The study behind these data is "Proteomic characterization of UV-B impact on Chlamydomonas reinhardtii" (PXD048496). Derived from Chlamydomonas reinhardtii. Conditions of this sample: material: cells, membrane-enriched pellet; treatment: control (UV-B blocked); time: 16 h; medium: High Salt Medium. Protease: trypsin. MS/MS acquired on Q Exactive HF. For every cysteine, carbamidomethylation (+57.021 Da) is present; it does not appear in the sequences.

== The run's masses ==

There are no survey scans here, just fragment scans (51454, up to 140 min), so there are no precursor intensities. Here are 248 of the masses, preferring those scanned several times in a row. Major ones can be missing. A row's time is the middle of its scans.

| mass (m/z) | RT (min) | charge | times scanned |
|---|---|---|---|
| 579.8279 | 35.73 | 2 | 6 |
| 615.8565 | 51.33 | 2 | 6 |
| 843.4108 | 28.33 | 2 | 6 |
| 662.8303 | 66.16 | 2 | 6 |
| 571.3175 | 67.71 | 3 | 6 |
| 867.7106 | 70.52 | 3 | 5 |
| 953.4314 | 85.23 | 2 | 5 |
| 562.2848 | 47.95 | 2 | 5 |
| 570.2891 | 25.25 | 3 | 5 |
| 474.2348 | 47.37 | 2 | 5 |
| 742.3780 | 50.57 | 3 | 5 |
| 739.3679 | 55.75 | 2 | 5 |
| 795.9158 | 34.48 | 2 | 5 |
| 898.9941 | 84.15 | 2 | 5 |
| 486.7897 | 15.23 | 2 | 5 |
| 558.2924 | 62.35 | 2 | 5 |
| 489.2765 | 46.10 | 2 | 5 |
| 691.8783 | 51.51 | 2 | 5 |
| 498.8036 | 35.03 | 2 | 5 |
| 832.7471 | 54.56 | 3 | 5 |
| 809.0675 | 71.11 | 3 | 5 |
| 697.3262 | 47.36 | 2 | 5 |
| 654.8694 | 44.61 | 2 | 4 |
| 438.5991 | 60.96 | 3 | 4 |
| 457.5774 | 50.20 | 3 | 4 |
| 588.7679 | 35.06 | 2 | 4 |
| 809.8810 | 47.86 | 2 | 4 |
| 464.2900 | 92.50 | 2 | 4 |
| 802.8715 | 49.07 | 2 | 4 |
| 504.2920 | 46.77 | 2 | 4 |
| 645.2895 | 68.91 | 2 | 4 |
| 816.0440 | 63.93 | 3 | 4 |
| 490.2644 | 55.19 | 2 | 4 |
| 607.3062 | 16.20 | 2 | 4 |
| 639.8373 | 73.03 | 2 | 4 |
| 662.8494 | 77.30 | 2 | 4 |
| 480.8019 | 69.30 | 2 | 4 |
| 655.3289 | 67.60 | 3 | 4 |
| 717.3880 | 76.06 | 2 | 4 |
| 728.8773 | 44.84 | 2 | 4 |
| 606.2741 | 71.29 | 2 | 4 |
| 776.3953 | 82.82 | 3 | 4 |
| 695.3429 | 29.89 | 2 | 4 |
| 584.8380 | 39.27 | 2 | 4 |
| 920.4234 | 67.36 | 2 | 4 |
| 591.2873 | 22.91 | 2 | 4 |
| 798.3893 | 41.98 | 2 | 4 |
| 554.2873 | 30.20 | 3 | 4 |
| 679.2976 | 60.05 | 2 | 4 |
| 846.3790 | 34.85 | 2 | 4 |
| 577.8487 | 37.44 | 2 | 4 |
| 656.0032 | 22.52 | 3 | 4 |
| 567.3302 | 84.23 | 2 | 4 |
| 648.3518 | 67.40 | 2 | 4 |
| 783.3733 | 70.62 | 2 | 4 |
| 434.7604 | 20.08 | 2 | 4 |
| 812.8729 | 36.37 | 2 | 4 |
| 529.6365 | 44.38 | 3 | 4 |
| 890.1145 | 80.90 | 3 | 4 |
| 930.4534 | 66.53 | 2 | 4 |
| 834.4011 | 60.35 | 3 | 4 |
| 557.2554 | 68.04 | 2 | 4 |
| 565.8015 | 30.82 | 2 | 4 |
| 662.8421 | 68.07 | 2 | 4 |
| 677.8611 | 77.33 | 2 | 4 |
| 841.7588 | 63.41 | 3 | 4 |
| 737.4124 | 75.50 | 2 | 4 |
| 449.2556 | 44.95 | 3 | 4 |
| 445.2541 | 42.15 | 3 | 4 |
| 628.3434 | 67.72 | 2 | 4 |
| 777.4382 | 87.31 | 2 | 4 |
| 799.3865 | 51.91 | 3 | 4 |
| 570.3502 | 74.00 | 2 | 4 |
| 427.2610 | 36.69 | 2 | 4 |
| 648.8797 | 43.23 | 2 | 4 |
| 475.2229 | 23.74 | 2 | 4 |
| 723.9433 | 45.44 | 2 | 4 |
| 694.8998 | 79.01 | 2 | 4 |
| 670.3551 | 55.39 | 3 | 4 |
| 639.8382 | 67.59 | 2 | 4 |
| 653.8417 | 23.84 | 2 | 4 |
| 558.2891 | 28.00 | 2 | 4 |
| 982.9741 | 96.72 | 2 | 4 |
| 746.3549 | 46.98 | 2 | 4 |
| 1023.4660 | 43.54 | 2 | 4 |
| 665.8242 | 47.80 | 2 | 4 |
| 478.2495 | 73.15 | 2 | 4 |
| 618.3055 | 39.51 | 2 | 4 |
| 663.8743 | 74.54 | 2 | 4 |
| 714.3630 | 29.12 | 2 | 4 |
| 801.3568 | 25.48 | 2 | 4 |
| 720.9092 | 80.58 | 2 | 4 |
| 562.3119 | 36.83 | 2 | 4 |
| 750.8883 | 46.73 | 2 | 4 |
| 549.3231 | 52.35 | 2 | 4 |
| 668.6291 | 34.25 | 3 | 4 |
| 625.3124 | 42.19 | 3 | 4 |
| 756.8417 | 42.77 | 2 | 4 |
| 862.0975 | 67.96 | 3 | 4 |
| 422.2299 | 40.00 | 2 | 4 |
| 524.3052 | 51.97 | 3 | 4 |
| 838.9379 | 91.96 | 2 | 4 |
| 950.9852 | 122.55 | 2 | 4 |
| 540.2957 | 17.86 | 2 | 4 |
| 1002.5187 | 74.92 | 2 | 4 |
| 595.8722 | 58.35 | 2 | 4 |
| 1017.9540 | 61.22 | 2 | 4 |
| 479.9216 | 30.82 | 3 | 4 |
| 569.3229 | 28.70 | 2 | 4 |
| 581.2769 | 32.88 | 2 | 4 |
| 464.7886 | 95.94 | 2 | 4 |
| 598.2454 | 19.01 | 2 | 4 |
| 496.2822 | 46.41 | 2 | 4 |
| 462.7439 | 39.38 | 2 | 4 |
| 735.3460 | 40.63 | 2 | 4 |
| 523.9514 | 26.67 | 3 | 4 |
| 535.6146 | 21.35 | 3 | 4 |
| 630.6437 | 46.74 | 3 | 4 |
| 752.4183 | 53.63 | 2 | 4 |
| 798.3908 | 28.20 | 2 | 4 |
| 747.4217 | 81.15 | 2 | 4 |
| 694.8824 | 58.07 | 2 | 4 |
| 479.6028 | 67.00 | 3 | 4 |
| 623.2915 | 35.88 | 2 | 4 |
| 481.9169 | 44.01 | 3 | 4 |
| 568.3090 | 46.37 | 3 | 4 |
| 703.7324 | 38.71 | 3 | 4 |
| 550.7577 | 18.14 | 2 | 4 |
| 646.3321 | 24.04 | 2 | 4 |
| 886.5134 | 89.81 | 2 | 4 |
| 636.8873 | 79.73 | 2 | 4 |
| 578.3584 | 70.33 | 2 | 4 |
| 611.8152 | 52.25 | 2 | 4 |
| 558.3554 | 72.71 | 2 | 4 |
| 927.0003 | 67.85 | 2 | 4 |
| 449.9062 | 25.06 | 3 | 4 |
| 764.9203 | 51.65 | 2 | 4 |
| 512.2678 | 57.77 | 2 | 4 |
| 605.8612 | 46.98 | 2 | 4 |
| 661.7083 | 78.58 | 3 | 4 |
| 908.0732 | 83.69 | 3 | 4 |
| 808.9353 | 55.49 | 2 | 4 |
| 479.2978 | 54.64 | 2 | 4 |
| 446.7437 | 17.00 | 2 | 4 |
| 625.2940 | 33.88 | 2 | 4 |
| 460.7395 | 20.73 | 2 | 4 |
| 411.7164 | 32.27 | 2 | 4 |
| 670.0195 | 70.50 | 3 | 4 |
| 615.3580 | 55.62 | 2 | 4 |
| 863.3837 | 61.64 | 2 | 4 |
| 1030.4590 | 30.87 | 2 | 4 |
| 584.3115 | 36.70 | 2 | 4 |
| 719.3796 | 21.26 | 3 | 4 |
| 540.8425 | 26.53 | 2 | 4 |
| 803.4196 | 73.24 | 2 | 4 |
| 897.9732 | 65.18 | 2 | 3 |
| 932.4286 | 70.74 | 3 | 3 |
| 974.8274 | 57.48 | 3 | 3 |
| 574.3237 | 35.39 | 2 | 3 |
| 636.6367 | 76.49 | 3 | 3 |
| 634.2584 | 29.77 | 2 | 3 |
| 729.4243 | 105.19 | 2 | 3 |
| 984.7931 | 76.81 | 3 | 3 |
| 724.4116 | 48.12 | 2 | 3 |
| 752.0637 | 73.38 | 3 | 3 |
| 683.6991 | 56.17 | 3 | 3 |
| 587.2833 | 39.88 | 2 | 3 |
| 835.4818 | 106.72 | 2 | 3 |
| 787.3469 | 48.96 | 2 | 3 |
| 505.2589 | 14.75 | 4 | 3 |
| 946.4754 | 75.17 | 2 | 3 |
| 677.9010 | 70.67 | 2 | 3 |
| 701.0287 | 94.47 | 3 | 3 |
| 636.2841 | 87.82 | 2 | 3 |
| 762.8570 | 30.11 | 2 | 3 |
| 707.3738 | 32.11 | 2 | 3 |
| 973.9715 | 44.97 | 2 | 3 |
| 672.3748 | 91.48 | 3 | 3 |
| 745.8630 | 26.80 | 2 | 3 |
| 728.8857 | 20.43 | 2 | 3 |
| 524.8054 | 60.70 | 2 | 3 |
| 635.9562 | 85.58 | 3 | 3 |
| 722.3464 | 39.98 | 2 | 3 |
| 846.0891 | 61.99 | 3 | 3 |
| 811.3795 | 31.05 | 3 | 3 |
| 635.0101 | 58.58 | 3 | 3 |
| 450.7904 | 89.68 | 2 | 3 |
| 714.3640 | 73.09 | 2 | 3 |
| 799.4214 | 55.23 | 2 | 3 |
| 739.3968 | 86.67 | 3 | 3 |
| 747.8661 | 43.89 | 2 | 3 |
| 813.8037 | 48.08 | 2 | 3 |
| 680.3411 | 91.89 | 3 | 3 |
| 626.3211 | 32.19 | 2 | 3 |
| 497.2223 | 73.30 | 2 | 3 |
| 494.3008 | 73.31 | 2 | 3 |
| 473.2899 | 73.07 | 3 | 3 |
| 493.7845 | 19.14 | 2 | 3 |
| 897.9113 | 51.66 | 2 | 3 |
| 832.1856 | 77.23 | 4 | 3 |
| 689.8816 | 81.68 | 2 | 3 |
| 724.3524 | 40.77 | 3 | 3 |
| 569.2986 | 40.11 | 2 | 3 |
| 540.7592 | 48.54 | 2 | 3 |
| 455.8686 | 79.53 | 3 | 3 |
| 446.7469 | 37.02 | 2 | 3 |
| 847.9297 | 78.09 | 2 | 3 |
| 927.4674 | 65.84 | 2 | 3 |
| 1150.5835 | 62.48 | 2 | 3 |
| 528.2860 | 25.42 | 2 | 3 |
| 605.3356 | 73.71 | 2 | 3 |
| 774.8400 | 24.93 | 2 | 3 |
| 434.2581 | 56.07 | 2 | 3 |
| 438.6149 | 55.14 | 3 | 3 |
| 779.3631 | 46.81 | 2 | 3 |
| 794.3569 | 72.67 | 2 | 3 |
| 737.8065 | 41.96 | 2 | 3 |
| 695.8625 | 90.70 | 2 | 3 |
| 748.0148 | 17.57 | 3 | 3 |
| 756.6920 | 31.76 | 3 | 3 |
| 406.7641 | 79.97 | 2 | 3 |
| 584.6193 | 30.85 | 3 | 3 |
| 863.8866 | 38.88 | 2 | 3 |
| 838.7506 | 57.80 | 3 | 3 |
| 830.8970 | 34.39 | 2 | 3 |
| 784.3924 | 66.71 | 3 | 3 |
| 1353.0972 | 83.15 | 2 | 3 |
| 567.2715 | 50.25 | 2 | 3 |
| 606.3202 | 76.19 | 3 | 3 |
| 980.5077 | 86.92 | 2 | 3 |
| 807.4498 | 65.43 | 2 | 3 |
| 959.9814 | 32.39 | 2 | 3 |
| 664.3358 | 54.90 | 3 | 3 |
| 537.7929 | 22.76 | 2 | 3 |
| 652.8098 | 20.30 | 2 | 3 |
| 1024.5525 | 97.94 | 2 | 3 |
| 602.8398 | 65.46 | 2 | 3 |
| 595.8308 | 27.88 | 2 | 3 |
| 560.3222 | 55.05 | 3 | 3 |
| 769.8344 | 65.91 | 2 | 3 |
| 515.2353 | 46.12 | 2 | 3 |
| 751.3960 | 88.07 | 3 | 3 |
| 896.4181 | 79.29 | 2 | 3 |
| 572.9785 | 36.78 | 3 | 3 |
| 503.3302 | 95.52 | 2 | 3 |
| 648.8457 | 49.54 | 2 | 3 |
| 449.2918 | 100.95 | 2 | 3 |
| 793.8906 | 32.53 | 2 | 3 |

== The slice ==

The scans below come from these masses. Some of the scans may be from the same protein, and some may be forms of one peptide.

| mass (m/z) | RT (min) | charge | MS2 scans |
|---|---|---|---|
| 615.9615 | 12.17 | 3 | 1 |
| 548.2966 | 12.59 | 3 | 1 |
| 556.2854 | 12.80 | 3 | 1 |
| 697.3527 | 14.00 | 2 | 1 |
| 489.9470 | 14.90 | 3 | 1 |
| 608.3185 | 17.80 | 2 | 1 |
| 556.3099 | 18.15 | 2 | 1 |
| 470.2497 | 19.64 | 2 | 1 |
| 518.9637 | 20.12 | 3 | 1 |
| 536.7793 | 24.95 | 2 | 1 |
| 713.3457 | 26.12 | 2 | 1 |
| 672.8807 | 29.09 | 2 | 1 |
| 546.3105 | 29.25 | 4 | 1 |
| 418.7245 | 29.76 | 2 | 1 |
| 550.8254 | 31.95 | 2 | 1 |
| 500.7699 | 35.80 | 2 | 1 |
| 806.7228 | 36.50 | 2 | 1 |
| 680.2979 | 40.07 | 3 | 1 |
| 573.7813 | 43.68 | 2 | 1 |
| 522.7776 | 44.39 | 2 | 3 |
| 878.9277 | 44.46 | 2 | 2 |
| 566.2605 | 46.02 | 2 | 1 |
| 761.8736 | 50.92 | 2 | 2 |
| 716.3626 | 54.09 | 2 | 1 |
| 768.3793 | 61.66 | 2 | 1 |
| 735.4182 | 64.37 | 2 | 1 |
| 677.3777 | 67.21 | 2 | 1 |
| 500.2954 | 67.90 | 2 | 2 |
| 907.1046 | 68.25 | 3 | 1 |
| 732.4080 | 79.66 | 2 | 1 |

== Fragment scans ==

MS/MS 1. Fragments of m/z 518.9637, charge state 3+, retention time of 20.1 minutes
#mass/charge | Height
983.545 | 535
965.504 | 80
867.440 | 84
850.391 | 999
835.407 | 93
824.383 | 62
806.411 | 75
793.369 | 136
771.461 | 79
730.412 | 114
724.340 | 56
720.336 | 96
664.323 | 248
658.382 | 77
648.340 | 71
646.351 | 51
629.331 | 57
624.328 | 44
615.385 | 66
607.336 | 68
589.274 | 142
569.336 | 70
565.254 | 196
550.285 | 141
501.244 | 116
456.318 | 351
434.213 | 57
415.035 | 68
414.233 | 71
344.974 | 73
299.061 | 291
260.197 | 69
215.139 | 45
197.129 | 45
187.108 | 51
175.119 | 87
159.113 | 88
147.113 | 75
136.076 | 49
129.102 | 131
ID: (fo)-SVTKKPDLSDPVLK
Probability correct: 30%
Not ruled out: SVT(fo)KKPDLSDPVLK (5%)
The site of the modification is ambiguous.
Protein: Cytochrome b6-f complex subunit 4 (petD, P23230), if the peptide is right
Peak labels for the leading candidate:
  147.11 y1 +K
  260.20 y2 +L
  456.32 y4 +PV
  658.38 y6 +SD
  771.46 y7 +L
  983.55 y9 +PD
  550.29 b10^2+
  648.34 b12^2+ +PV
  129.10 y1-H2O
  187.11 a2

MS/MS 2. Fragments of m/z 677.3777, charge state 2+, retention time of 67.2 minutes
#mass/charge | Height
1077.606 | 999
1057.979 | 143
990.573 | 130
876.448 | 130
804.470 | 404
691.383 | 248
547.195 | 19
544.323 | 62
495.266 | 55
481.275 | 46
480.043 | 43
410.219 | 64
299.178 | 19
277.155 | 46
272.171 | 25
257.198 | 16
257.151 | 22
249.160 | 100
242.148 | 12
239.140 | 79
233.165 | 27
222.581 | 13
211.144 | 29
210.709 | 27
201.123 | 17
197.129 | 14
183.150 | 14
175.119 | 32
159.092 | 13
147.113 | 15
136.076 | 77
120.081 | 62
ID: YLSSVLFQQLR
Probability correct: 99%
Not ruled out: none in contention
Protein: Cysteine synthase (CHLRE_16g685550v5, A8ISA9)
Peak labels:
  175.12 y1 +R
  544.32 y4 +QQL
  691.38 y5 +F
  804.47 y6 +L
  990.57 y8 +SV
  1077.61 y9 +S
  277.16 b2 +YL
  249.16 a2
  201.12 internal-LS
  242.15 internal-QL
  120.08 immonium F
  136.08 immonium Y

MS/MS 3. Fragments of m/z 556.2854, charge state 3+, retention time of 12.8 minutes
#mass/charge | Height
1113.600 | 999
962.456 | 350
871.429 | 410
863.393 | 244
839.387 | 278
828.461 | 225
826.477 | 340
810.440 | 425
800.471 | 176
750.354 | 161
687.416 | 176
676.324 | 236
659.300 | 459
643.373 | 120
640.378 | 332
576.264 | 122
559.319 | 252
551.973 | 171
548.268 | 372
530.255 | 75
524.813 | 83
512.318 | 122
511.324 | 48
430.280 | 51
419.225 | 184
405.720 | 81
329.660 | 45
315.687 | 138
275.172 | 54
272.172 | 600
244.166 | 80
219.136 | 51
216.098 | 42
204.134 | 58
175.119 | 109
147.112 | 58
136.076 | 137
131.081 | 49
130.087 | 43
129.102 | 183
ID: LRELQTSYQEGSAGK
Probability correct: 99%
Not ruled out: none in contention
Protein: Intraflagellar transport protein 81 (IFT81, Q68RJ5)
Peak labels:
  147.11 y1 +K
  204.13 y2 +G
  275.17 y3 +A
  419.23 y5 +GS
  548.27 y6 +E
  676.32 y7 +Q
  839.39 y8 +Y
  512.32 b4
  640.38 b5 +Q
  828.46 b7 +TS
  129.10 y1-H2O
  130.09 y1-NH3
  530.26 y6-H2O
  659.30 y7-NH3
  329.66 y7-H2O^2+
  810.44 b7-H2O
  216.10 internal-GSA
  136.08 immonium Y

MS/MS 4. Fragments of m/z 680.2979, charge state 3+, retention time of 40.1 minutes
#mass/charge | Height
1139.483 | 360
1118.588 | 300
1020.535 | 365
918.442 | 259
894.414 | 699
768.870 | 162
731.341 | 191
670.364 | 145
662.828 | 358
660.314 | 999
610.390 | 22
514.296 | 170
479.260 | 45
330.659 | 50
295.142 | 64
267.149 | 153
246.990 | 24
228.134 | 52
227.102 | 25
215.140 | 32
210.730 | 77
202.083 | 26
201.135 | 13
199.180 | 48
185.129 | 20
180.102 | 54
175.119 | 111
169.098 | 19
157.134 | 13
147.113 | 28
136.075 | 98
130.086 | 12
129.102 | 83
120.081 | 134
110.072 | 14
ID: FFDDKFCGQYAPECVR
Probability correct: 90%
Not ruled out: none in contention
Protein: Dynamin-related GTPase (CHLRE_02g079550v5, A0A2K3E0G2)
Peak labels:
  175.12 y1 +R
  660.31 y5
  330.66 y5^2+
  731.34 y6 +A
  894.41 y7 +Y
  295.14 b2 +FF
  267.15 a2
  169.10 internal-AP
  227.10 internal-PE
  120.08 immonium F
  136.08 immonium Y

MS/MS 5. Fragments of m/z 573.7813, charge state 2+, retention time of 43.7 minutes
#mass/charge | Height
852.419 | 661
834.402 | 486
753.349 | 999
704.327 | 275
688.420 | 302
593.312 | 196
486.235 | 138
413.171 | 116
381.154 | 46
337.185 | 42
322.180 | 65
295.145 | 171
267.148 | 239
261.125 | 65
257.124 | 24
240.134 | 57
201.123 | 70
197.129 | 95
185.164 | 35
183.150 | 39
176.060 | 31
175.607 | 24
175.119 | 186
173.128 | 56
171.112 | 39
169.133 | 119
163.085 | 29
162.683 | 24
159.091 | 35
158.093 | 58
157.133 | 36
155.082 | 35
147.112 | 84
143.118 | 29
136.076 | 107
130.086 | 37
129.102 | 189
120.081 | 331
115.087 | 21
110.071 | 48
ID: FFVFSESQR
Probability correct: 80%
Not ruled out: none in contention
Protein: Dynamin-related GTPase (CHLRE_02g079550v5, A0A2K3E0G2), if the peptide is right
Peak labels:
  175.12 y1 +R
  753.35 y6
  852.42 y7 +V
  295.15 b2 +FF
  158.09 y1-NH3
  834.40 y7-H2O
  267.15 a2
  120.08 immonium F

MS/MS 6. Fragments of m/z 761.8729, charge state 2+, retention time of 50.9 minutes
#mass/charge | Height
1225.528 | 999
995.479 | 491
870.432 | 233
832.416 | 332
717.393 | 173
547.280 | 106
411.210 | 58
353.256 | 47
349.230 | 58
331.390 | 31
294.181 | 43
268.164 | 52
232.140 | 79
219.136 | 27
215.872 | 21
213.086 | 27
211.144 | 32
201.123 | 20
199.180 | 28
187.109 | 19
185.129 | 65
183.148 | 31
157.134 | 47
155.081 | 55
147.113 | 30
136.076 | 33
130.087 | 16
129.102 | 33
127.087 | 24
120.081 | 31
ID: ALLDDYDAVVTDGR
Probability correct: 99%
Not ruled out: none in contention
Protein: Uncharacterized protein (CHLRE_16g692400v5, A0A2K3CSH9)
Peak labels:
  232.14 y2 +GR
  547.28 y5 +VTD
  717.39 y7 +AV
  832.42 y8 +D
  995.48 y9 +Y
  1225.53 y11 +DD
  185.13 b2 +AL
  157.13 a2
  201.12 internal-VT
  136.08 immonium Y

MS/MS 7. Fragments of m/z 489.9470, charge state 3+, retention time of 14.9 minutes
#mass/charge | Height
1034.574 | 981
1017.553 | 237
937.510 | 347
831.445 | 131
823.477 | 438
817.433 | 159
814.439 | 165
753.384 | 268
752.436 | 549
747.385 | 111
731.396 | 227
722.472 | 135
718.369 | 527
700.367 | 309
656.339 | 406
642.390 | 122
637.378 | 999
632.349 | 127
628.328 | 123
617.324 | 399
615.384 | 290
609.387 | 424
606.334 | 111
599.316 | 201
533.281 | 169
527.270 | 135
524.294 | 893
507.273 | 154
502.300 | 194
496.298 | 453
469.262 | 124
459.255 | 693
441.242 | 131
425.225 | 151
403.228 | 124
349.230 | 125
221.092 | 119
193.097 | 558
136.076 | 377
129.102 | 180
ID: GRPNVLITGTPGTGK
Probability correct: 90%
Not ruled out: none in contention
Protein: Adenylate kinase isoenzyme 6 homolog (CHLRE_02g081550v5, A8I7Y8)
Peak labels:
  459.26 y5
  617.32 y7 +GT
  718.37 y8 +T
  425.23 b4
  524.29 b5 +V
  637.38 b6 +L
  129.10 y1-H2O
  441.24 y5-H2O
  599.32 y7-H2O
  700.37 y8-H2O
  496.30 a5
  609.39 a6
Probable second peptide in the scan: GYVDPNAHLVNAAK (3+), giving b2 221.09, y4 403.23, y5 502.30, y6 615.38, y7 752.44, y8 823.48, y10 1034.57

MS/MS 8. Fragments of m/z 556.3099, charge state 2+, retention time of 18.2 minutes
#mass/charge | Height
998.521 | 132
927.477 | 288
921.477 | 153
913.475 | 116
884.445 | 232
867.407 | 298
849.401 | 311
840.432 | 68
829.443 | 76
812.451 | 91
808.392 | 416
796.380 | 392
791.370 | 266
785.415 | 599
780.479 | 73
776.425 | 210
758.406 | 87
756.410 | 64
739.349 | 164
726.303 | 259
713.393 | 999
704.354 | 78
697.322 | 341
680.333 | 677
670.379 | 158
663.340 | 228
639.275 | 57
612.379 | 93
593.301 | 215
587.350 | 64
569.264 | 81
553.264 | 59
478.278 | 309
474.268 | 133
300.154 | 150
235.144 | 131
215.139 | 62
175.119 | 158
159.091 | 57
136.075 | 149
ID: IADVPAVAAER
Probability correct: 99%
Not ruled out: none in contention
Protein: Bms1-type G domain-containing protein (CHLRE_16g673700v5, A0A2K3CVJ5)
Peak labels:
  175.12 y1 +R
  713.39 y7
  812.45 y8 +V
  927.48 y9 +D
  998.52 y10 +A
  300.15 b3 +IAD
Probable second peptide in the scan: STLQSDGVFR (2+), giving y4 478.28, y5 593.30, y6 680.33, y7 808.39, y8 921.48

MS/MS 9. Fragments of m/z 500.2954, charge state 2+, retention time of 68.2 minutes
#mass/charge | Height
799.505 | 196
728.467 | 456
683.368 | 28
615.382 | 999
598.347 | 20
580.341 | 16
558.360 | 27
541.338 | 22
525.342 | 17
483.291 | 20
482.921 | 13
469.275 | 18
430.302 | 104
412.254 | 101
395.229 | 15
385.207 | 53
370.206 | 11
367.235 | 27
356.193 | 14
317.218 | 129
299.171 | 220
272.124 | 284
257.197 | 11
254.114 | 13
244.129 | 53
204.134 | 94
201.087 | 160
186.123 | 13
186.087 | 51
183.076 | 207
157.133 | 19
ID: (ac)-SAAIGQLLGK
Probability correct: 99%
Not ruled out: none in contention
Protein: Uncharacterized protein (CHLRE_09g395350v5, A0A2K3DD83)
Peak labels:
  204.13 y2 +GK
  317.22 y3 +L
  430.30 y4 +L
  558.36 y5 +Q
  615.38 y6 +G
  728.47 y7 +I
  799.51 y8 +A
  201.09 b2 +(ac)-SA
  272.12 b3 +A
  385.21 b4 +I
  683.37 b7 +GQL
  186.12 y2-H2O
  541.34 y5-NH3
  183.08 b2-H2O
  254.11 b3-H2O
  244.13 a3
  186.09 internal-GQ
  299.17 internal-IGQ
  370.21 internal-AIGQ
  412.25 internal-IGQL

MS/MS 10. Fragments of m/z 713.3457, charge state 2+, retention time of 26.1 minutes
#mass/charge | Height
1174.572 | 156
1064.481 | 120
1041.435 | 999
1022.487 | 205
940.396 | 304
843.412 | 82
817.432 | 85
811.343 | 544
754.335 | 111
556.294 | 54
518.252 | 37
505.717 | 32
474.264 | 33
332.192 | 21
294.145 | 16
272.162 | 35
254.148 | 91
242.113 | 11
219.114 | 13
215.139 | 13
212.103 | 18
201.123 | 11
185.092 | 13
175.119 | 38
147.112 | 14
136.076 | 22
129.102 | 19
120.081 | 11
ID: GTLITEGGGFCGTR
Probability correct: 90%
Not ruled out: none in contention
Protein: NAD(P)-binding domain-containing protein (CHLRE_06g274650v5, A0A2K3DNJ3)
Peak labels:
  175.12 y1 +R
  754.34 y7
  811.34 y8 +G
  940.40 y9 +E
  1041.44 y10 +T
  272.16 b3 +GTL
  254.15 b3-H2O
  215.14 internal-TL
  120.08 immonium F

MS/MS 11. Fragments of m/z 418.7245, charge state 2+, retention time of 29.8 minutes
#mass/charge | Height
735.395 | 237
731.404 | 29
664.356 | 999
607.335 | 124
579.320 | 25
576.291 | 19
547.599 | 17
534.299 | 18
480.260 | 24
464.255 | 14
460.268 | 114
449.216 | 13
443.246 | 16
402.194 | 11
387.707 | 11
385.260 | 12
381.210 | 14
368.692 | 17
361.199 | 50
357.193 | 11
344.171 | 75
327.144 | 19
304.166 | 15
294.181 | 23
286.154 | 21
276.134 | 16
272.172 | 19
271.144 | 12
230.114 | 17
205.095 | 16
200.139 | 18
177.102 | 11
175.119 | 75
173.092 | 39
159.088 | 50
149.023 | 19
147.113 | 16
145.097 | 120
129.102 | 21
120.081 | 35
ID: TAGFVWR
Probability correct: 99%
Not ruled out: none in contention
Protein: Mitochondrial NADH:ubiquinone oxidoreductase 16 kDa subunit (CHLRE_08g378050v5, Q6QAY0)
Peak labels:
  175.12 y1 +R
  361.20 y2 +W
  460.27 y3 +V
  607.34 y4 +F
  664.36 y5 +G
  735.40 y6 +A
  173.09 b2 +TA
  230.11 b3 +G
  344.17 y2-NH3
  145.10 a2
  177.10 internal-GF-CO
  205.10 internal-GF
  276.13 internal-AGF
  286.15 internal-VW
  304.17 internal-GFV
  120.08 immonium F

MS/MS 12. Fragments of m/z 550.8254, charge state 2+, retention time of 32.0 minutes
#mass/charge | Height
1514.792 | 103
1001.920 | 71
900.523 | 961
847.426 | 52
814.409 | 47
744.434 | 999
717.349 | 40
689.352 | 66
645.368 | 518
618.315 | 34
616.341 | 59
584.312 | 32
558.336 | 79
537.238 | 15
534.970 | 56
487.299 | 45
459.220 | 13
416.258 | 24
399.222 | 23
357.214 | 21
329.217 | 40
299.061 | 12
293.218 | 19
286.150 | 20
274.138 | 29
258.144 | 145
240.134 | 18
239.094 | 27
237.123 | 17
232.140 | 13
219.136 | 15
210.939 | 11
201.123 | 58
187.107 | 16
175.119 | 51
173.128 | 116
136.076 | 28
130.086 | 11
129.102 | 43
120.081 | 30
ID: SLGVVSAALQR
Probability correct: 99%
Not ruled out: none in contention
Protein: Band 7 domain-containing protein (CHLRE_19g750847v5, A0A2K3CNF3)
Peak labels:
  175.12 y1 +R
  416.26 y3 +LQ
  487.30 y4 +A
  558.34 y5 +A
  645.37 y6 +S
  744.43 y7 +V
  900.52 y9 +GV
  201.12 b2 +SL
  258.14 b3 +G
  357.21 b4 +V
  286.15 y2-NH3
  240.13 b3-H2O
  173.13 a2
  329.22 a4
  187.11 internal-VS

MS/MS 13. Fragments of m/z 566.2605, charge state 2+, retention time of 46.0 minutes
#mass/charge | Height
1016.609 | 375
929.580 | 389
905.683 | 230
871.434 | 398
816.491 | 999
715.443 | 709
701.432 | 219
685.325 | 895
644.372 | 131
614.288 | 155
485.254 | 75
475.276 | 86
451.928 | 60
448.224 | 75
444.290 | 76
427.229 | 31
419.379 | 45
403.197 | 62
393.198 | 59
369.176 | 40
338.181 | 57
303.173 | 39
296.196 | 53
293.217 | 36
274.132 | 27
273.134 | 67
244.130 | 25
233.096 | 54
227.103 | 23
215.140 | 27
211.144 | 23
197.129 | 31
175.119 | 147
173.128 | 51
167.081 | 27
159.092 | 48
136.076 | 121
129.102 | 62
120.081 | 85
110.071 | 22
ID: EMSVAEYFR
Probability correct: 98%
Not ruled out: none in contention
Protein: Argonaute-like protein (CHLRE_16g689647v5, A0A2K3CW87)
Peak labels:
  175.12 y1 +R
  485.25 y3 +YF
  614.29 y4 +E
  685.33 y5 +A
  871.43 y7 +SV
  233.10 a2
  120.08 immonium F
  136.08 immonium Y
Probable second peptide in the scan: LSLTGTLVVAR (2+), giving y4 444.29, y7 715.44, y8 816.49, y9 929.58, y10 1016.61

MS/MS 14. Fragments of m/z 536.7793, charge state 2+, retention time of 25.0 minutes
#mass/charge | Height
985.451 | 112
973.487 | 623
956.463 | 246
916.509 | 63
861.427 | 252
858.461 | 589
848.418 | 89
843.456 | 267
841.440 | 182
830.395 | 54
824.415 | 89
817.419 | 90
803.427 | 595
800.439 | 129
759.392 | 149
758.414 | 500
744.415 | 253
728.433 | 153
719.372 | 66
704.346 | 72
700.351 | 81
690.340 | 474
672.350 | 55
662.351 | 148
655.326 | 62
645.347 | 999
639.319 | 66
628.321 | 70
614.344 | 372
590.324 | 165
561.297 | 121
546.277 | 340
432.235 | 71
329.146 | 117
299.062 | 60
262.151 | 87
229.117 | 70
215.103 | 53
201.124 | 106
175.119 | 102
ID: VDNVVNWAR
Probability correct: 99%
Not ruled out: none in contention
Protein: NADH:ubiquinone oxidoreductase subunit 10 (CHLRE_12g492300v5, Q6V9B0)
Peak labels:
  175.12 y1 +R
  432.24 y3 +WA
  546.28 y4 +N
  645.35 y5 +V
  744.42 y6 +V
  858.46 y7 +N
  973.49 y8 +D
  215.10 b2 +VD
  329.15 b3 +N
  628.32 y5-NH3
  956.46 y8-NH3

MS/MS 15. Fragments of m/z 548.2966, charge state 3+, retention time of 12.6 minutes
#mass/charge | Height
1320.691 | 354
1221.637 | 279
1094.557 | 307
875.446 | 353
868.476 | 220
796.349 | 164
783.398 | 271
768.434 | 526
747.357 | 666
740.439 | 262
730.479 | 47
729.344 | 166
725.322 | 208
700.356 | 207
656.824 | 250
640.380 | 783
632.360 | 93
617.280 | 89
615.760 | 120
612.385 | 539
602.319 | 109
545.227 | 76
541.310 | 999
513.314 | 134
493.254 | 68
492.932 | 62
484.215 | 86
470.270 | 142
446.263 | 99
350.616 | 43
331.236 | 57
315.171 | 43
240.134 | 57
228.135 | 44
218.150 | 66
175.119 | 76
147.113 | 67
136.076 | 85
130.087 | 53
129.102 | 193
ID: RAELAVQKGEDDLAK
Probability correct: 99%
Not ruled out: none in contention
Protein: Chloroplast vesicle-inducing protein in plastids 1 (CHLRE_13g583550v5, Q66YD0)
Peak labels:
  147.11 y1 +K
  218.15 y2 +A
  331.24 y3 +L
  446.26 y4 +D
  747.36 y7 +GED
  875.45 y8 +K
  470.27 b4
  541.31 b5 +A
  640.38 b6 +V
  768.43 b7 +Q
  656.82 b12^2+
  129.10 y1-H2O
  130.09 y1-NH3
  729.34 y7-H2O
  493.25 y9-H2O^2+
  513.31 a5
  612.39 a6
  740.44 a7
  228.14 internal-VQ

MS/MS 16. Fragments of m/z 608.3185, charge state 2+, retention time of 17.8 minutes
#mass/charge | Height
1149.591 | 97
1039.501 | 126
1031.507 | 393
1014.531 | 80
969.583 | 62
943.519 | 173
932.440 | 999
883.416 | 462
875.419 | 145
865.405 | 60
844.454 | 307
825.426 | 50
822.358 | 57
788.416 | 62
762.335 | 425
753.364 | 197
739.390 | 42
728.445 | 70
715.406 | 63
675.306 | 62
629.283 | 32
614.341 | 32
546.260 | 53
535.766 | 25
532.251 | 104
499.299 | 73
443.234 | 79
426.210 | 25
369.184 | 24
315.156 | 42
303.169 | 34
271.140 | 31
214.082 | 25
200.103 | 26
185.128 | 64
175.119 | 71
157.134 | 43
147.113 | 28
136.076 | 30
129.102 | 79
ID: ALVGLSEQGADR
Probability correct: 99%
Not ruled out: none in contention
Protein: Argonaute-like protein (CHLRE_16g689647v5, A0A2K3CW87)
Peak labels:
  175.12 y1 +R
  546.26 y5
  675.31 y6 +E
  762.34 y7 +S
  875.42 y8 +L
  932.44 y9 +G
  1031.51 y10 +V
  185.13 b2 +AL
  157.13 a2
Probable second peptide in the scan: AGAAVENAEIIR (2+), giving b3 200.10, b4 271.14, y6 715.41, y7 844.45, y8 943.52

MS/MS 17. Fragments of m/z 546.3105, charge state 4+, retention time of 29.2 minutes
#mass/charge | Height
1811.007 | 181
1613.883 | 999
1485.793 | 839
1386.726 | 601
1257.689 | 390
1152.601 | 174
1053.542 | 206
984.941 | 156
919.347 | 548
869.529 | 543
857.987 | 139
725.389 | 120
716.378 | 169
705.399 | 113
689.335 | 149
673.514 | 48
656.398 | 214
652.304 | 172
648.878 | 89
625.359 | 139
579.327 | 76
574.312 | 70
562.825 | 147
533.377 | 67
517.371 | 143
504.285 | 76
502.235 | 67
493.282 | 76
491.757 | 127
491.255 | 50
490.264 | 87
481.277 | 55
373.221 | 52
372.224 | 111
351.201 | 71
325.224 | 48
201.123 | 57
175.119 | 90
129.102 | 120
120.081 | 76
ID: SLTAPVKVETTADGRPLGITR
Probability correct: 90%
Not ruled out: none in contention
Protein: Argonaute-like protein (CHLRE_16g689647v5, A0A2K3CW87)
Peak labels:
  175.12 y1 +R
  656.40 y6
  869.53 y8 +GR
  1257.69 y12
  1386.73 y13 +E
  1485.79 y14 +V
  1613.88 y15 +K
  201.12 b2 +SL
  372.22 y3-NH3
  325.22 internal-PVK

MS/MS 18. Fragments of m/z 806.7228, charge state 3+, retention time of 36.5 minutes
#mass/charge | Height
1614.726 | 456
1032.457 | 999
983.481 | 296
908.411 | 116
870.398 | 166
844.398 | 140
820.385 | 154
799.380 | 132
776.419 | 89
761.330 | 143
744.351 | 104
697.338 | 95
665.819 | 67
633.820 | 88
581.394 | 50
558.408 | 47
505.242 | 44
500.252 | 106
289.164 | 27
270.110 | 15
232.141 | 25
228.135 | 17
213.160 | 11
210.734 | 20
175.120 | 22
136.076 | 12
ID: VASPVTAASTDSPPVEFGGM(ox)PGGGGR picked at isotope +1
Probability correct: 90%
Not ruled out: none in contention
Protein: Argonaute-like protein (CHLRE_16g689647v5, A0A2K3CW87)
Peak labels:
  175.12 y1 +R
  232.14 y2 +G
  289.16 y3 +G
  908.41 y10
  665.82 y14^2+
  697.34 y9-CH4SO
  633.82 y14-CH4SO^2+

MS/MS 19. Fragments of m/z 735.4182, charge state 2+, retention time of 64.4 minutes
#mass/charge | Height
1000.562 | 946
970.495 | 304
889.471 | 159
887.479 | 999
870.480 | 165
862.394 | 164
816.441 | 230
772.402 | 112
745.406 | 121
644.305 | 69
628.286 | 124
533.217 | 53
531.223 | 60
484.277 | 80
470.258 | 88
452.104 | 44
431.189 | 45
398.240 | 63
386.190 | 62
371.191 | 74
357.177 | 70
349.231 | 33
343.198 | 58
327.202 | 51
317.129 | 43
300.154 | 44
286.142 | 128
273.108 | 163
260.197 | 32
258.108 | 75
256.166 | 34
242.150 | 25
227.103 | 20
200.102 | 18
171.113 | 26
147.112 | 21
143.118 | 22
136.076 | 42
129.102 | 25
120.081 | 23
ID: VADALLAAQEDILK
Probability correct: 90%
Not ruled out: none in contention
Protein: glutamate-5-semialdehyde dehydrogenase (CHLRE_03g146527v5, A0A2K3DVH9)
Peak labels:
  147.11 y1 +K
  260.20 y2 +L
  745.41 y6
  816.44 y7 +A
  887.48 y8 +A
  1000.56 y9 +L
  171.11 b2 +VA
  286.14 b3 +D
  357.18 b4 +A
  470.26 b5 +L
  129.10 y1-H2O
  143.12 a2
  200.10 internal-AQ
  256.17 internal-LAA
  258.11 internal-QE
  300.15 internal-DAL
  371.19 internal-ADAL

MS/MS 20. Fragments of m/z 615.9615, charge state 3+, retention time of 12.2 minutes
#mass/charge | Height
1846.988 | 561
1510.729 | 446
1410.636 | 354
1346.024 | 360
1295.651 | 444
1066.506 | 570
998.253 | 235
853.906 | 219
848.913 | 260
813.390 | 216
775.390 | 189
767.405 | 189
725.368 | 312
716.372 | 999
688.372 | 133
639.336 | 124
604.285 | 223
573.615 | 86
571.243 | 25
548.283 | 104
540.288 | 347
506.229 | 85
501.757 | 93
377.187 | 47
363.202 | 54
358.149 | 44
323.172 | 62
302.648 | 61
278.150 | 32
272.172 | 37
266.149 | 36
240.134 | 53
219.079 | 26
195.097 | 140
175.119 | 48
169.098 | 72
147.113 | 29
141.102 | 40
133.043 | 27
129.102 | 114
ID: APPPAPGGAPPM(ox)GQPM(ox)GQR
Probability correct: 90%
Not ruled out: none in contention
Protein: Dynamin-related GTPase (CHLRE_02g079550v5, A0A2K3E0G2)
Peak labels:
  175.12 y1 +R
  604.29 y5
  302.65 y5^2+
  169.10 b2 +AP
  266.15 b3 +P
  363.20 b4 +P
  716.37 b9
  540.29 y5-CH4SO
  725.37 y7-CH4SO
  1066.51 y10-CH4SO
  141.10 a2
  688.37 a9
  323.17 internal-PAPG

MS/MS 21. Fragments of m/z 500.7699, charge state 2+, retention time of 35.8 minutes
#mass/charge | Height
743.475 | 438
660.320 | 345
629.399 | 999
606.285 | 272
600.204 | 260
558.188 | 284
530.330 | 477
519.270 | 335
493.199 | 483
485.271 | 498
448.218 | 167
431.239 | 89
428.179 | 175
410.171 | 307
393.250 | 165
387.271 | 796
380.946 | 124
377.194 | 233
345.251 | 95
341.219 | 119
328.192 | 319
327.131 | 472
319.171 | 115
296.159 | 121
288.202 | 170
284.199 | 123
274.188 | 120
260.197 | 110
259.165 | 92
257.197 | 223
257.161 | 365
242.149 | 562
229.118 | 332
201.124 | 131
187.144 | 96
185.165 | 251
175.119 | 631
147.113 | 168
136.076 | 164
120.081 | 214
ID: GALVPDNTTI
Probability correct: 45%
Not ruled out: none in contention
Protein: Glucose-1-phosphate adenylyltransferase (CHLRE_13g567950v5, A0A2K3CZF3), if the peptide is right
Peak labels:
  660.32 y6
  242.15 b3 +GAL
  341.22 b4 +V

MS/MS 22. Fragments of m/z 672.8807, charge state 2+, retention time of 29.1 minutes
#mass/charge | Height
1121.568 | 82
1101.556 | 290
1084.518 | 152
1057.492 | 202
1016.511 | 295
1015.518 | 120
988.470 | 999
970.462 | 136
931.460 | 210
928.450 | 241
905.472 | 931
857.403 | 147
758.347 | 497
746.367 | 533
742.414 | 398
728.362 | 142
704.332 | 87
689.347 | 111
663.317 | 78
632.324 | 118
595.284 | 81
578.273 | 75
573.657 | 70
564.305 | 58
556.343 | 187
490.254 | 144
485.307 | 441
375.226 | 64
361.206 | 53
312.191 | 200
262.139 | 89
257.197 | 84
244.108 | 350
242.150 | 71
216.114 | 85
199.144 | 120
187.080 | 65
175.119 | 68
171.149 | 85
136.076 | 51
ID: VVLQYGEAPAGIK
Probability correct: 90%
Not ruled out: none in contention
Protein: Dynamin-related GTPase (CHLRE_02g079550v5, A0A2K3E0G2)
Peak labels:
  485.31 y5
  556.34 y6 +A
  742.41 y8 +GE
  905.47 y9 +Y
  199.14 b2 +VV
  1015.52 y10-H2O
  1016.51 y10-NH3
  171.15 a2
  242.15 internal-AGI
  136.08 immonium Y
Probable second peptide in the scan: ECEGIYGDFTR (2+), giving y1 175.12, y5 595.28, y6 758.35, y8 928.45, y9 1057.49

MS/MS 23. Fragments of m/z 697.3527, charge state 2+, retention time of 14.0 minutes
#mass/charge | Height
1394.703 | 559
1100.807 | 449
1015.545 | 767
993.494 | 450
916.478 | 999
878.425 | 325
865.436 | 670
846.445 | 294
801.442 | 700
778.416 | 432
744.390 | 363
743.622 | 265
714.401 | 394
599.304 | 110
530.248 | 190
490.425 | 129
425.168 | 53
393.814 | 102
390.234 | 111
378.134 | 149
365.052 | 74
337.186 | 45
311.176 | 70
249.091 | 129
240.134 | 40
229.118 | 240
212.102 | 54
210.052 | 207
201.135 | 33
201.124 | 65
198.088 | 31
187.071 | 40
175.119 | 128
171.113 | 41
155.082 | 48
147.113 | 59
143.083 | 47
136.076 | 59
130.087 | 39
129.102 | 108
ID: LDATQSAGM(ox)ITAAK
Probability correct: 90%
Not ruled out: none in contention
Protein: Argonaute-like protein (CHLRE_16g689647v5, A0A2K3CW87)
Peak labels:
  147.11 y1 +K
  390.23 y4 +TAA
  778.42 y8
  865.44 y9 +S
  993.49 y10 +Q
  229.12 b2 +LD
  129.10 y1-H2O
  130.09 y1-NH3
  801.44 y9-CH4SO
  201.12 a2

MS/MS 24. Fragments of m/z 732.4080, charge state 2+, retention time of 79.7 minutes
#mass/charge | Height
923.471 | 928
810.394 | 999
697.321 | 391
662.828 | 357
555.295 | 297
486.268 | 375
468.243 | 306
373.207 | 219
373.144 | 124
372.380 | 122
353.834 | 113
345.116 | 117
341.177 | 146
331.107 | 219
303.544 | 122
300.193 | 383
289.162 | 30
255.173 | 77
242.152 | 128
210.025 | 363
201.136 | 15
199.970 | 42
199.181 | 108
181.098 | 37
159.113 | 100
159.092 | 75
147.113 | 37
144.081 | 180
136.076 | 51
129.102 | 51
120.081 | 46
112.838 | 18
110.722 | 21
ID: SVLLQLLNDSYAK
Probability correct: 99%
Not ruled out: none in contention
Protein: Glucose-1-phosphate adenylyltransferase (CHLRE_13g567950v5, A0A2K3CZF3)
Peak labels:
  147.11 y1 +K
  468.24 y4 +SYA
  697.32 y6 +ND
  810.39 y7 +L
  923.47 y8 +L
  300.19 b3 +SVL
  129.10 y1-H2O
  159.11 a2
  242.15 internal-LQ
  136.08 immonium Y

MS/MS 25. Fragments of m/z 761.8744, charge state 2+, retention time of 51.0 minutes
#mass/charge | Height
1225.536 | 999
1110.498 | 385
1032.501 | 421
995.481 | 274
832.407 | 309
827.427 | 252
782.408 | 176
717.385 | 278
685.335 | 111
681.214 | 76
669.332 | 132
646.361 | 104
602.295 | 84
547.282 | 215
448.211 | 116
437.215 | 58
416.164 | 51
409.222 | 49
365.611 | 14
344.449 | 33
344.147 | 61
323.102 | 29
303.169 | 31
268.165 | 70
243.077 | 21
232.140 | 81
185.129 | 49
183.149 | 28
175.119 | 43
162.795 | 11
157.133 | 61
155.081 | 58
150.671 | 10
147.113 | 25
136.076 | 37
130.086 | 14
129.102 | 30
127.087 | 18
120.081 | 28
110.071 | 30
Same precursor as scan 6 and at about the same time. Shared peaks include that scan's b2, y2, y5, y7, y8, y9 and y11.
ID: ALLDDYDAVVTDGR
Probability correct: 99%
Not ruled out: none in contention
Protein: Uncharacterized protein (CHLRE_16g692400v5, A0A2K3CSH9)
Peak labels:
  175.12 y1 +R
  232.14 y2 +G
  448.21 y4 +TD
  547.28 y5 +V
  646.36 y6 +V
  717.39 y7 +A
  832.41 y8 +D
  995.48 y9 +Y
  1110.50 y10 +D
  1225.54 y11 +D
  185.13 b2 +AL
  157.13 a2
  344.15 internal-LDD
  136.08 immonium Y

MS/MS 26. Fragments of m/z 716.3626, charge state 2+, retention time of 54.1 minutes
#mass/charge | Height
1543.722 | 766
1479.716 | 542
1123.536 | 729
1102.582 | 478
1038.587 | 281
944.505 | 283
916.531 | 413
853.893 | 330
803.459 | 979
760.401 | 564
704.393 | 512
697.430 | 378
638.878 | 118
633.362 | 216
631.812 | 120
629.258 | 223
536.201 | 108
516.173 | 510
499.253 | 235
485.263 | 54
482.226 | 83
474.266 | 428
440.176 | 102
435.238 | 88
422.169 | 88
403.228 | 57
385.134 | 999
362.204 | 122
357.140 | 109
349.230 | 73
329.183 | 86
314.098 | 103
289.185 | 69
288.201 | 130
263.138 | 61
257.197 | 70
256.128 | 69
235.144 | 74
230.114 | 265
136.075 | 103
ID: (pyro)-QSDAMIVAGTLTNK
Probability correct: 99%
Not ruled out: none in contention
Protein: NADH:ubiquinone oxidoreductase subunit 10 (CHLRE_12g492300v5, Q6V9B0)
Peak labels:
  362.20 y3 +TNK
  633.36 y6 +GTL
  704.39 y7 +A
  803.46 y8 +V
  916.53 y9 +I
  314.10 b3 +(pyro)-QSD
  385.13 b4 +A
  516.17 b5 +M
  629.26 b6 +I
  357.14 a4
  230.11 internal-AGT
  329.18 internal-LTN

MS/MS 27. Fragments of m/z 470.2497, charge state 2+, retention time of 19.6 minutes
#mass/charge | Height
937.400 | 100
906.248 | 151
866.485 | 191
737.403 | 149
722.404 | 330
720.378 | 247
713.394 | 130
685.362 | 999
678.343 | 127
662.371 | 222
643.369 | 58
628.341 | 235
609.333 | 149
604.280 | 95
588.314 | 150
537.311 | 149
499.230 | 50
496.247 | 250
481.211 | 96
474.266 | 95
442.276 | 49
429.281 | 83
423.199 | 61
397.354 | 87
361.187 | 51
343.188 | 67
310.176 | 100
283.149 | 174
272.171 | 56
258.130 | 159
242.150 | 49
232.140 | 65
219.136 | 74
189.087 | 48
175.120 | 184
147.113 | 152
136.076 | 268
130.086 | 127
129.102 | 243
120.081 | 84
ID: TTQIWYK
Probability correct: 99%
Not ruled out: none in contention
Protein: NADH:ubiquinone oxidoreductase subunit 10 (CHLRE_12g492300v5, Q6V9B0)
Peak labels:
  147.11 y1 +K
  310.18 y2 +Y
  496.25 y3 +W
  609.33 y4 +I
  737.40 y5 +Q
  129.10 y1-H2O
  130.09 y1-NH3
  720.38 y5-NH3
  136.08 immonium Y

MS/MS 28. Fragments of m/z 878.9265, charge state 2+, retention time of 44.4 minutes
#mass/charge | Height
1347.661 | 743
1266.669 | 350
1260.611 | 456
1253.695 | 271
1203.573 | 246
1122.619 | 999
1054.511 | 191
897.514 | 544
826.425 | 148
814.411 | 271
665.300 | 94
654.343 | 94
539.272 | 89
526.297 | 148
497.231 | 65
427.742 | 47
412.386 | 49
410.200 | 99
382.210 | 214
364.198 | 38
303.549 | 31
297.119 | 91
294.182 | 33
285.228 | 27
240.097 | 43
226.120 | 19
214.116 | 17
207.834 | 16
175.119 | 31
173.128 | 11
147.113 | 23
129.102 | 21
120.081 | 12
ID: (pyro)-QQGISGFTETAQHLEK
Probability correct: 90%
Not ruled out: none in contention
Protein: Intraflagellar transport protein 81 (IFT81, Q68RJ5)
Peak labels:
  147.11 y1 +K
  526.30 y4 +HLE
  1260.61 y11
  1347.66 y12 +S
  240.10 b2 +(pyro)-QQ
  297.12 b3 +G
  410.20 b4 +I
  497.23 b5 +S
  129.10 y1-H2O
  814.41 y15-H2O^2+
  382.21 a4
  120.08 immonium F

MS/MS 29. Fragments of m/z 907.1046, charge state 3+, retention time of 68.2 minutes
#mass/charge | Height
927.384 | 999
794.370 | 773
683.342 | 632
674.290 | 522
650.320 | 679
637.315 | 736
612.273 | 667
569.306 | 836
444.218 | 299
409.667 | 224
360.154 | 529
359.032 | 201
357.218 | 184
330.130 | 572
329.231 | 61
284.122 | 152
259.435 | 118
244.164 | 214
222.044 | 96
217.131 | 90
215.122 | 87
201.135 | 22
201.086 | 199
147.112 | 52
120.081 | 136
ID: AEEILASTPDAFM(ox)LQQFQNPNNPK
Probability correct: 90%
Not ruled out: none in contention
Protein: Cysteine synthase (CHLRE_16g685550v5, A8ISA9)
Peak labels:
  147.11 y1 +K
  244.16 y2 +P
  569.31 y5 +PNN
  683.34 y6 +N
  201.09 b2 +AE
  330.13 b3 +E
  794.37 y7-NH3
  284.12 internal-PDA
  120.08 immonium F

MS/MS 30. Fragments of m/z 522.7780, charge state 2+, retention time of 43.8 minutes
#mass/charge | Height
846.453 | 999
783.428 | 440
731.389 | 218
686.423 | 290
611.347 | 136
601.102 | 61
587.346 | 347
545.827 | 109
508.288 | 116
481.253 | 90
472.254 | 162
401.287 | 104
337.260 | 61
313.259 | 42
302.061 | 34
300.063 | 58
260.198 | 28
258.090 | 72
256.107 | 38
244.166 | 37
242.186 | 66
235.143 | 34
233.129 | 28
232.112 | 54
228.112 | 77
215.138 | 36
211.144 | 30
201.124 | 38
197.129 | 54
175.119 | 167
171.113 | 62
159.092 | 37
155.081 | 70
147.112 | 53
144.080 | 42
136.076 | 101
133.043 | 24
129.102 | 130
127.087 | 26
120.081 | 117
ID: TPCVADLLR
Probability correct: 99%
Not ruled out: none in contention
Protein: Uncharacterized protein (CHLRE_16g692400v5, A0A2K3CSH9)
Peak labels:
  175.12 y1 +R
  401.29 y3 +LL
  587.35 y5 +AD
  686.42 y6 +V
  846.45 y7 +C
  472.25 y8^2+ +P
  171.11 a2
  258.09 internal-PC
  133.04 immonium C(cam)

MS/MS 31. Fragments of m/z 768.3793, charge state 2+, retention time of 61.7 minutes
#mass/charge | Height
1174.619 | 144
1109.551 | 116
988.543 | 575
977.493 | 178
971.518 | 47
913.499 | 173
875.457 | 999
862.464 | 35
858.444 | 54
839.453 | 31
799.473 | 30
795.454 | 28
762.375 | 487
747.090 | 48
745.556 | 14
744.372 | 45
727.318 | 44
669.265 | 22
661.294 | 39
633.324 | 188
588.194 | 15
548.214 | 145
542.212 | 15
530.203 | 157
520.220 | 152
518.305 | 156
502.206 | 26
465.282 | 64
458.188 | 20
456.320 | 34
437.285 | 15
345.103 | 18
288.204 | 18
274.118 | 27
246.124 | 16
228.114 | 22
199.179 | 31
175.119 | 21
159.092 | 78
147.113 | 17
ID: (pyro)-QYSWLLEDTKNR
Probability correct: 99%
Not ruled out: none in contention
Protein: Glucose-1-phosphate adenylyltransferase (CHLRE_13g567950v5, A0A2K3CZF3)
Peak labels:
  175.12 y1 +R
  518.31 y4 +TKN
  633.32 y5 +D
  762.38 y6 +E
  875.46 y7 +L
  988.54 y8 +L
  1174.62 y9 +W
  548.21 b4
  661.29 b5 +L
  744.37 y6-H2O
  971.52 y8-NH3
  345.10 b3-NH3
  530.20 b4-H2O
  520.22 a4
  246.12 internal-SW-CO
  274.12 internal-SW
  159.09 immonium W

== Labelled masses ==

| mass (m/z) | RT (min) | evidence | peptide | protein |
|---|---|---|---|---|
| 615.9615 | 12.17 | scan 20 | APPPAPGGAPPM(ox)GQPM(ox)GQR | Dynamin-related GTPase (A0A2K3E0G2) |
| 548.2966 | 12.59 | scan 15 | RAELAVQKGEDDLAK | Chloroplast vesicle-inducing protein in plastids 1 (Q66YD0) |
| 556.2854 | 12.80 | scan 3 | LRELQTSYQEGSAGK | IFT81 |
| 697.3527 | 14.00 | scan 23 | LDATQSAGM(ox)ITAAK | Argonaute-like protein (A0A2K3CW87) |
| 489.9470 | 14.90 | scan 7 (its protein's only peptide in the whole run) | GRPNVLITGTPGTGK | Adenylate kinase isoenzyme 6 homolog (A8I7Y8) (rests on one peptide) |
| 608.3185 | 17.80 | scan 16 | ALVGLSEQGADR | Argonaute-like protein (A0A2K3CW87) |
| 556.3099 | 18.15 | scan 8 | IADVPAVAAER | Bms1-type G domain-containing protein (A0A2K3CVJ5) |
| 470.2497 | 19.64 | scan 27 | TTQIWYK | NADH:ubiquinone oxidoreductase subunit 10 (Q6V9B0) |
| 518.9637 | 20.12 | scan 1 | (fo)-SVTKKPDLSDPVLK (only a guess) | petD, if the peptide is right |
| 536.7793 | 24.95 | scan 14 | VDNVVNWAR | NADH:ubiquinone oxidoreductase subunit 10 (Q6V9B0) |
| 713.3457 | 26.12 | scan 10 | GTLITEGGGFCGTR | NAD(P)-binding domain-containing protein (A0A2K3DNJ3) |
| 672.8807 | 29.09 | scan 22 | VVLQYGEAPAGIK | Dynamin-related GTPase (A0A2K3E0G2) |
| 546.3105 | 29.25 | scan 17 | SLTAPVKVETTADGRPLGITR | Argonaute-like protein (A0A2K3CW87) |
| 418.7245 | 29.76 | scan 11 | TAGFVWR | Mitochondrial NADH:ubiquinone oxidoreductase 16 kDa subunit (Q6QAY0) |
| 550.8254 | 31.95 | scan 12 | SLGVVSAALQR | Band 7 domain-containing protein (A0A2K3CNF3) |
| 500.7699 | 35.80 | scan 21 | GALVPDNTTI (only a guess) | Glucose-1-phosphate adenylyltransferase (A0A2K3CZF3), if the peptide is right |
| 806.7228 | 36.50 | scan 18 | VASPVTAASTDSPPVEFGGM(ox)PGGGGR picked at isotope +1 | Argonaute-like protein (A0A2K3CW87) |
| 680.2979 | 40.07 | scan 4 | FFDDKFCGQYAPECVR | Dynamin-related GTPase (A0A2K3E0G2) |
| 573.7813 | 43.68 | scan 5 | FFVFSESQR (uncertain) | Dynamin-related GTPase (A0A2K3E0G2), if the peptide is right |
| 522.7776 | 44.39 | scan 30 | TPCVADLLR | Uncharacterized protein (A0A2K3CSH9) |
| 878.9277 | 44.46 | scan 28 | (pyro)-QQGISGFTETAQHLEK | IFT81 |
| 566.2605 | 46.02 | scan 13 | EMSVAEYFR | Argonaute-like protein (A0A2K3CW87) |
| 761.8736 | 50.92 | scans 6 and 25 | ALLDDYDAVVTDGR | Uncharacterized protein (A0A2K3CSH9) |
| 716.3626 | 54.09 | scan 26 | (pyro)-QSDAMIVAGTLTNK | NADH:ubiquinone oxidoreductase subunit 10 (Q6V9B0) |
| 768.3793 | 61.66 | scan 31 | (pyro)-QYSWLLEDTKNR | Glucose-1-phosphate adenylyltransferase (A0A2K3CZF3) |
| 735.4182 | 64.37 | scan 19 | VADALLAAQEDILK | glutamate-5-semialdehyde dehydrogenase (A0A2K3DVH9) |
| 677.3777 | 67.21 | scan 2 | YLSSVLFQQLR | Cysteine synthase (A8ISA9) |
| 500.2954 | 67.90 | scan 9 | (ac)-SAAIGQLLGK | Uncharacterized protein (A0A2K3DD83) |
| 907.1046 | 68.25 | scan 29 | AEEILASTPDAFM(ox)LQQFQNPNNPK | Cysteine synthase (A8ISA9) |
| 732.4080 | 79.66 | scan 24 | SVLLQLLNDSYAK | Glucose-1-phosphate adenylyltransferase (A0A2K3CZF3) |

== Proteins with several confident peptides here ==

- Scans 2 and 29: 2 peptides of Cysteine synthase (CHLRE_16g685550v5, A8ISA9). These scans cover residues 167-190 and 337-347 of its 359 residues.
- Scans 3 and 28: 2 peptides of Intraflagellar transport protein 81 (IFT81, Q68RJ5). These scans cover residues 245-259 and 453-468 of its 683 residues.
- Scans 4, 20 and 22: 3 peptides of Dynamin-related GTPase (CHLRE_02g079550v5, A0A2K3E0G2). These scans cover residues 33-45, 721-736 and 840-858 of its 868 residues. Scan 5 may belong here too.
- Scans 6, 25 and 30: 2 peptides of Uncharacterized protein (CHLRE_16g692400v5, A0A2K3CSH9). These scans cover residues 177-190 and 197-205 of its 391 residues.
- Scans 13, 16, 17, 18 and 23: 5 peptides of Argonaute-like protein (CHLRE_16g689647v5, A0A2K3CW87). These scans cover residues 104-124, 432-443, 454-462, 503-516 and 636-661 of its 1053 residues.
- Scans 14, 26 and 27: 3 peptides of NADH:ubiquinone oxidoreductase subunit 10 (CHLRE_12g492300v5, Q6V9B0). These scans cover residues 18-26, 67-80 and 157-163 of its 164 residues.
- Scans 24 and 31: 2 peptides of Glucose-1-phosphate adenylyltransferase (CHLRE_13g567950v5, A0A2K3CZF3). These scans cover residues 185-196 and 301-313 of its 512 residues. Scan 21 may belong here too.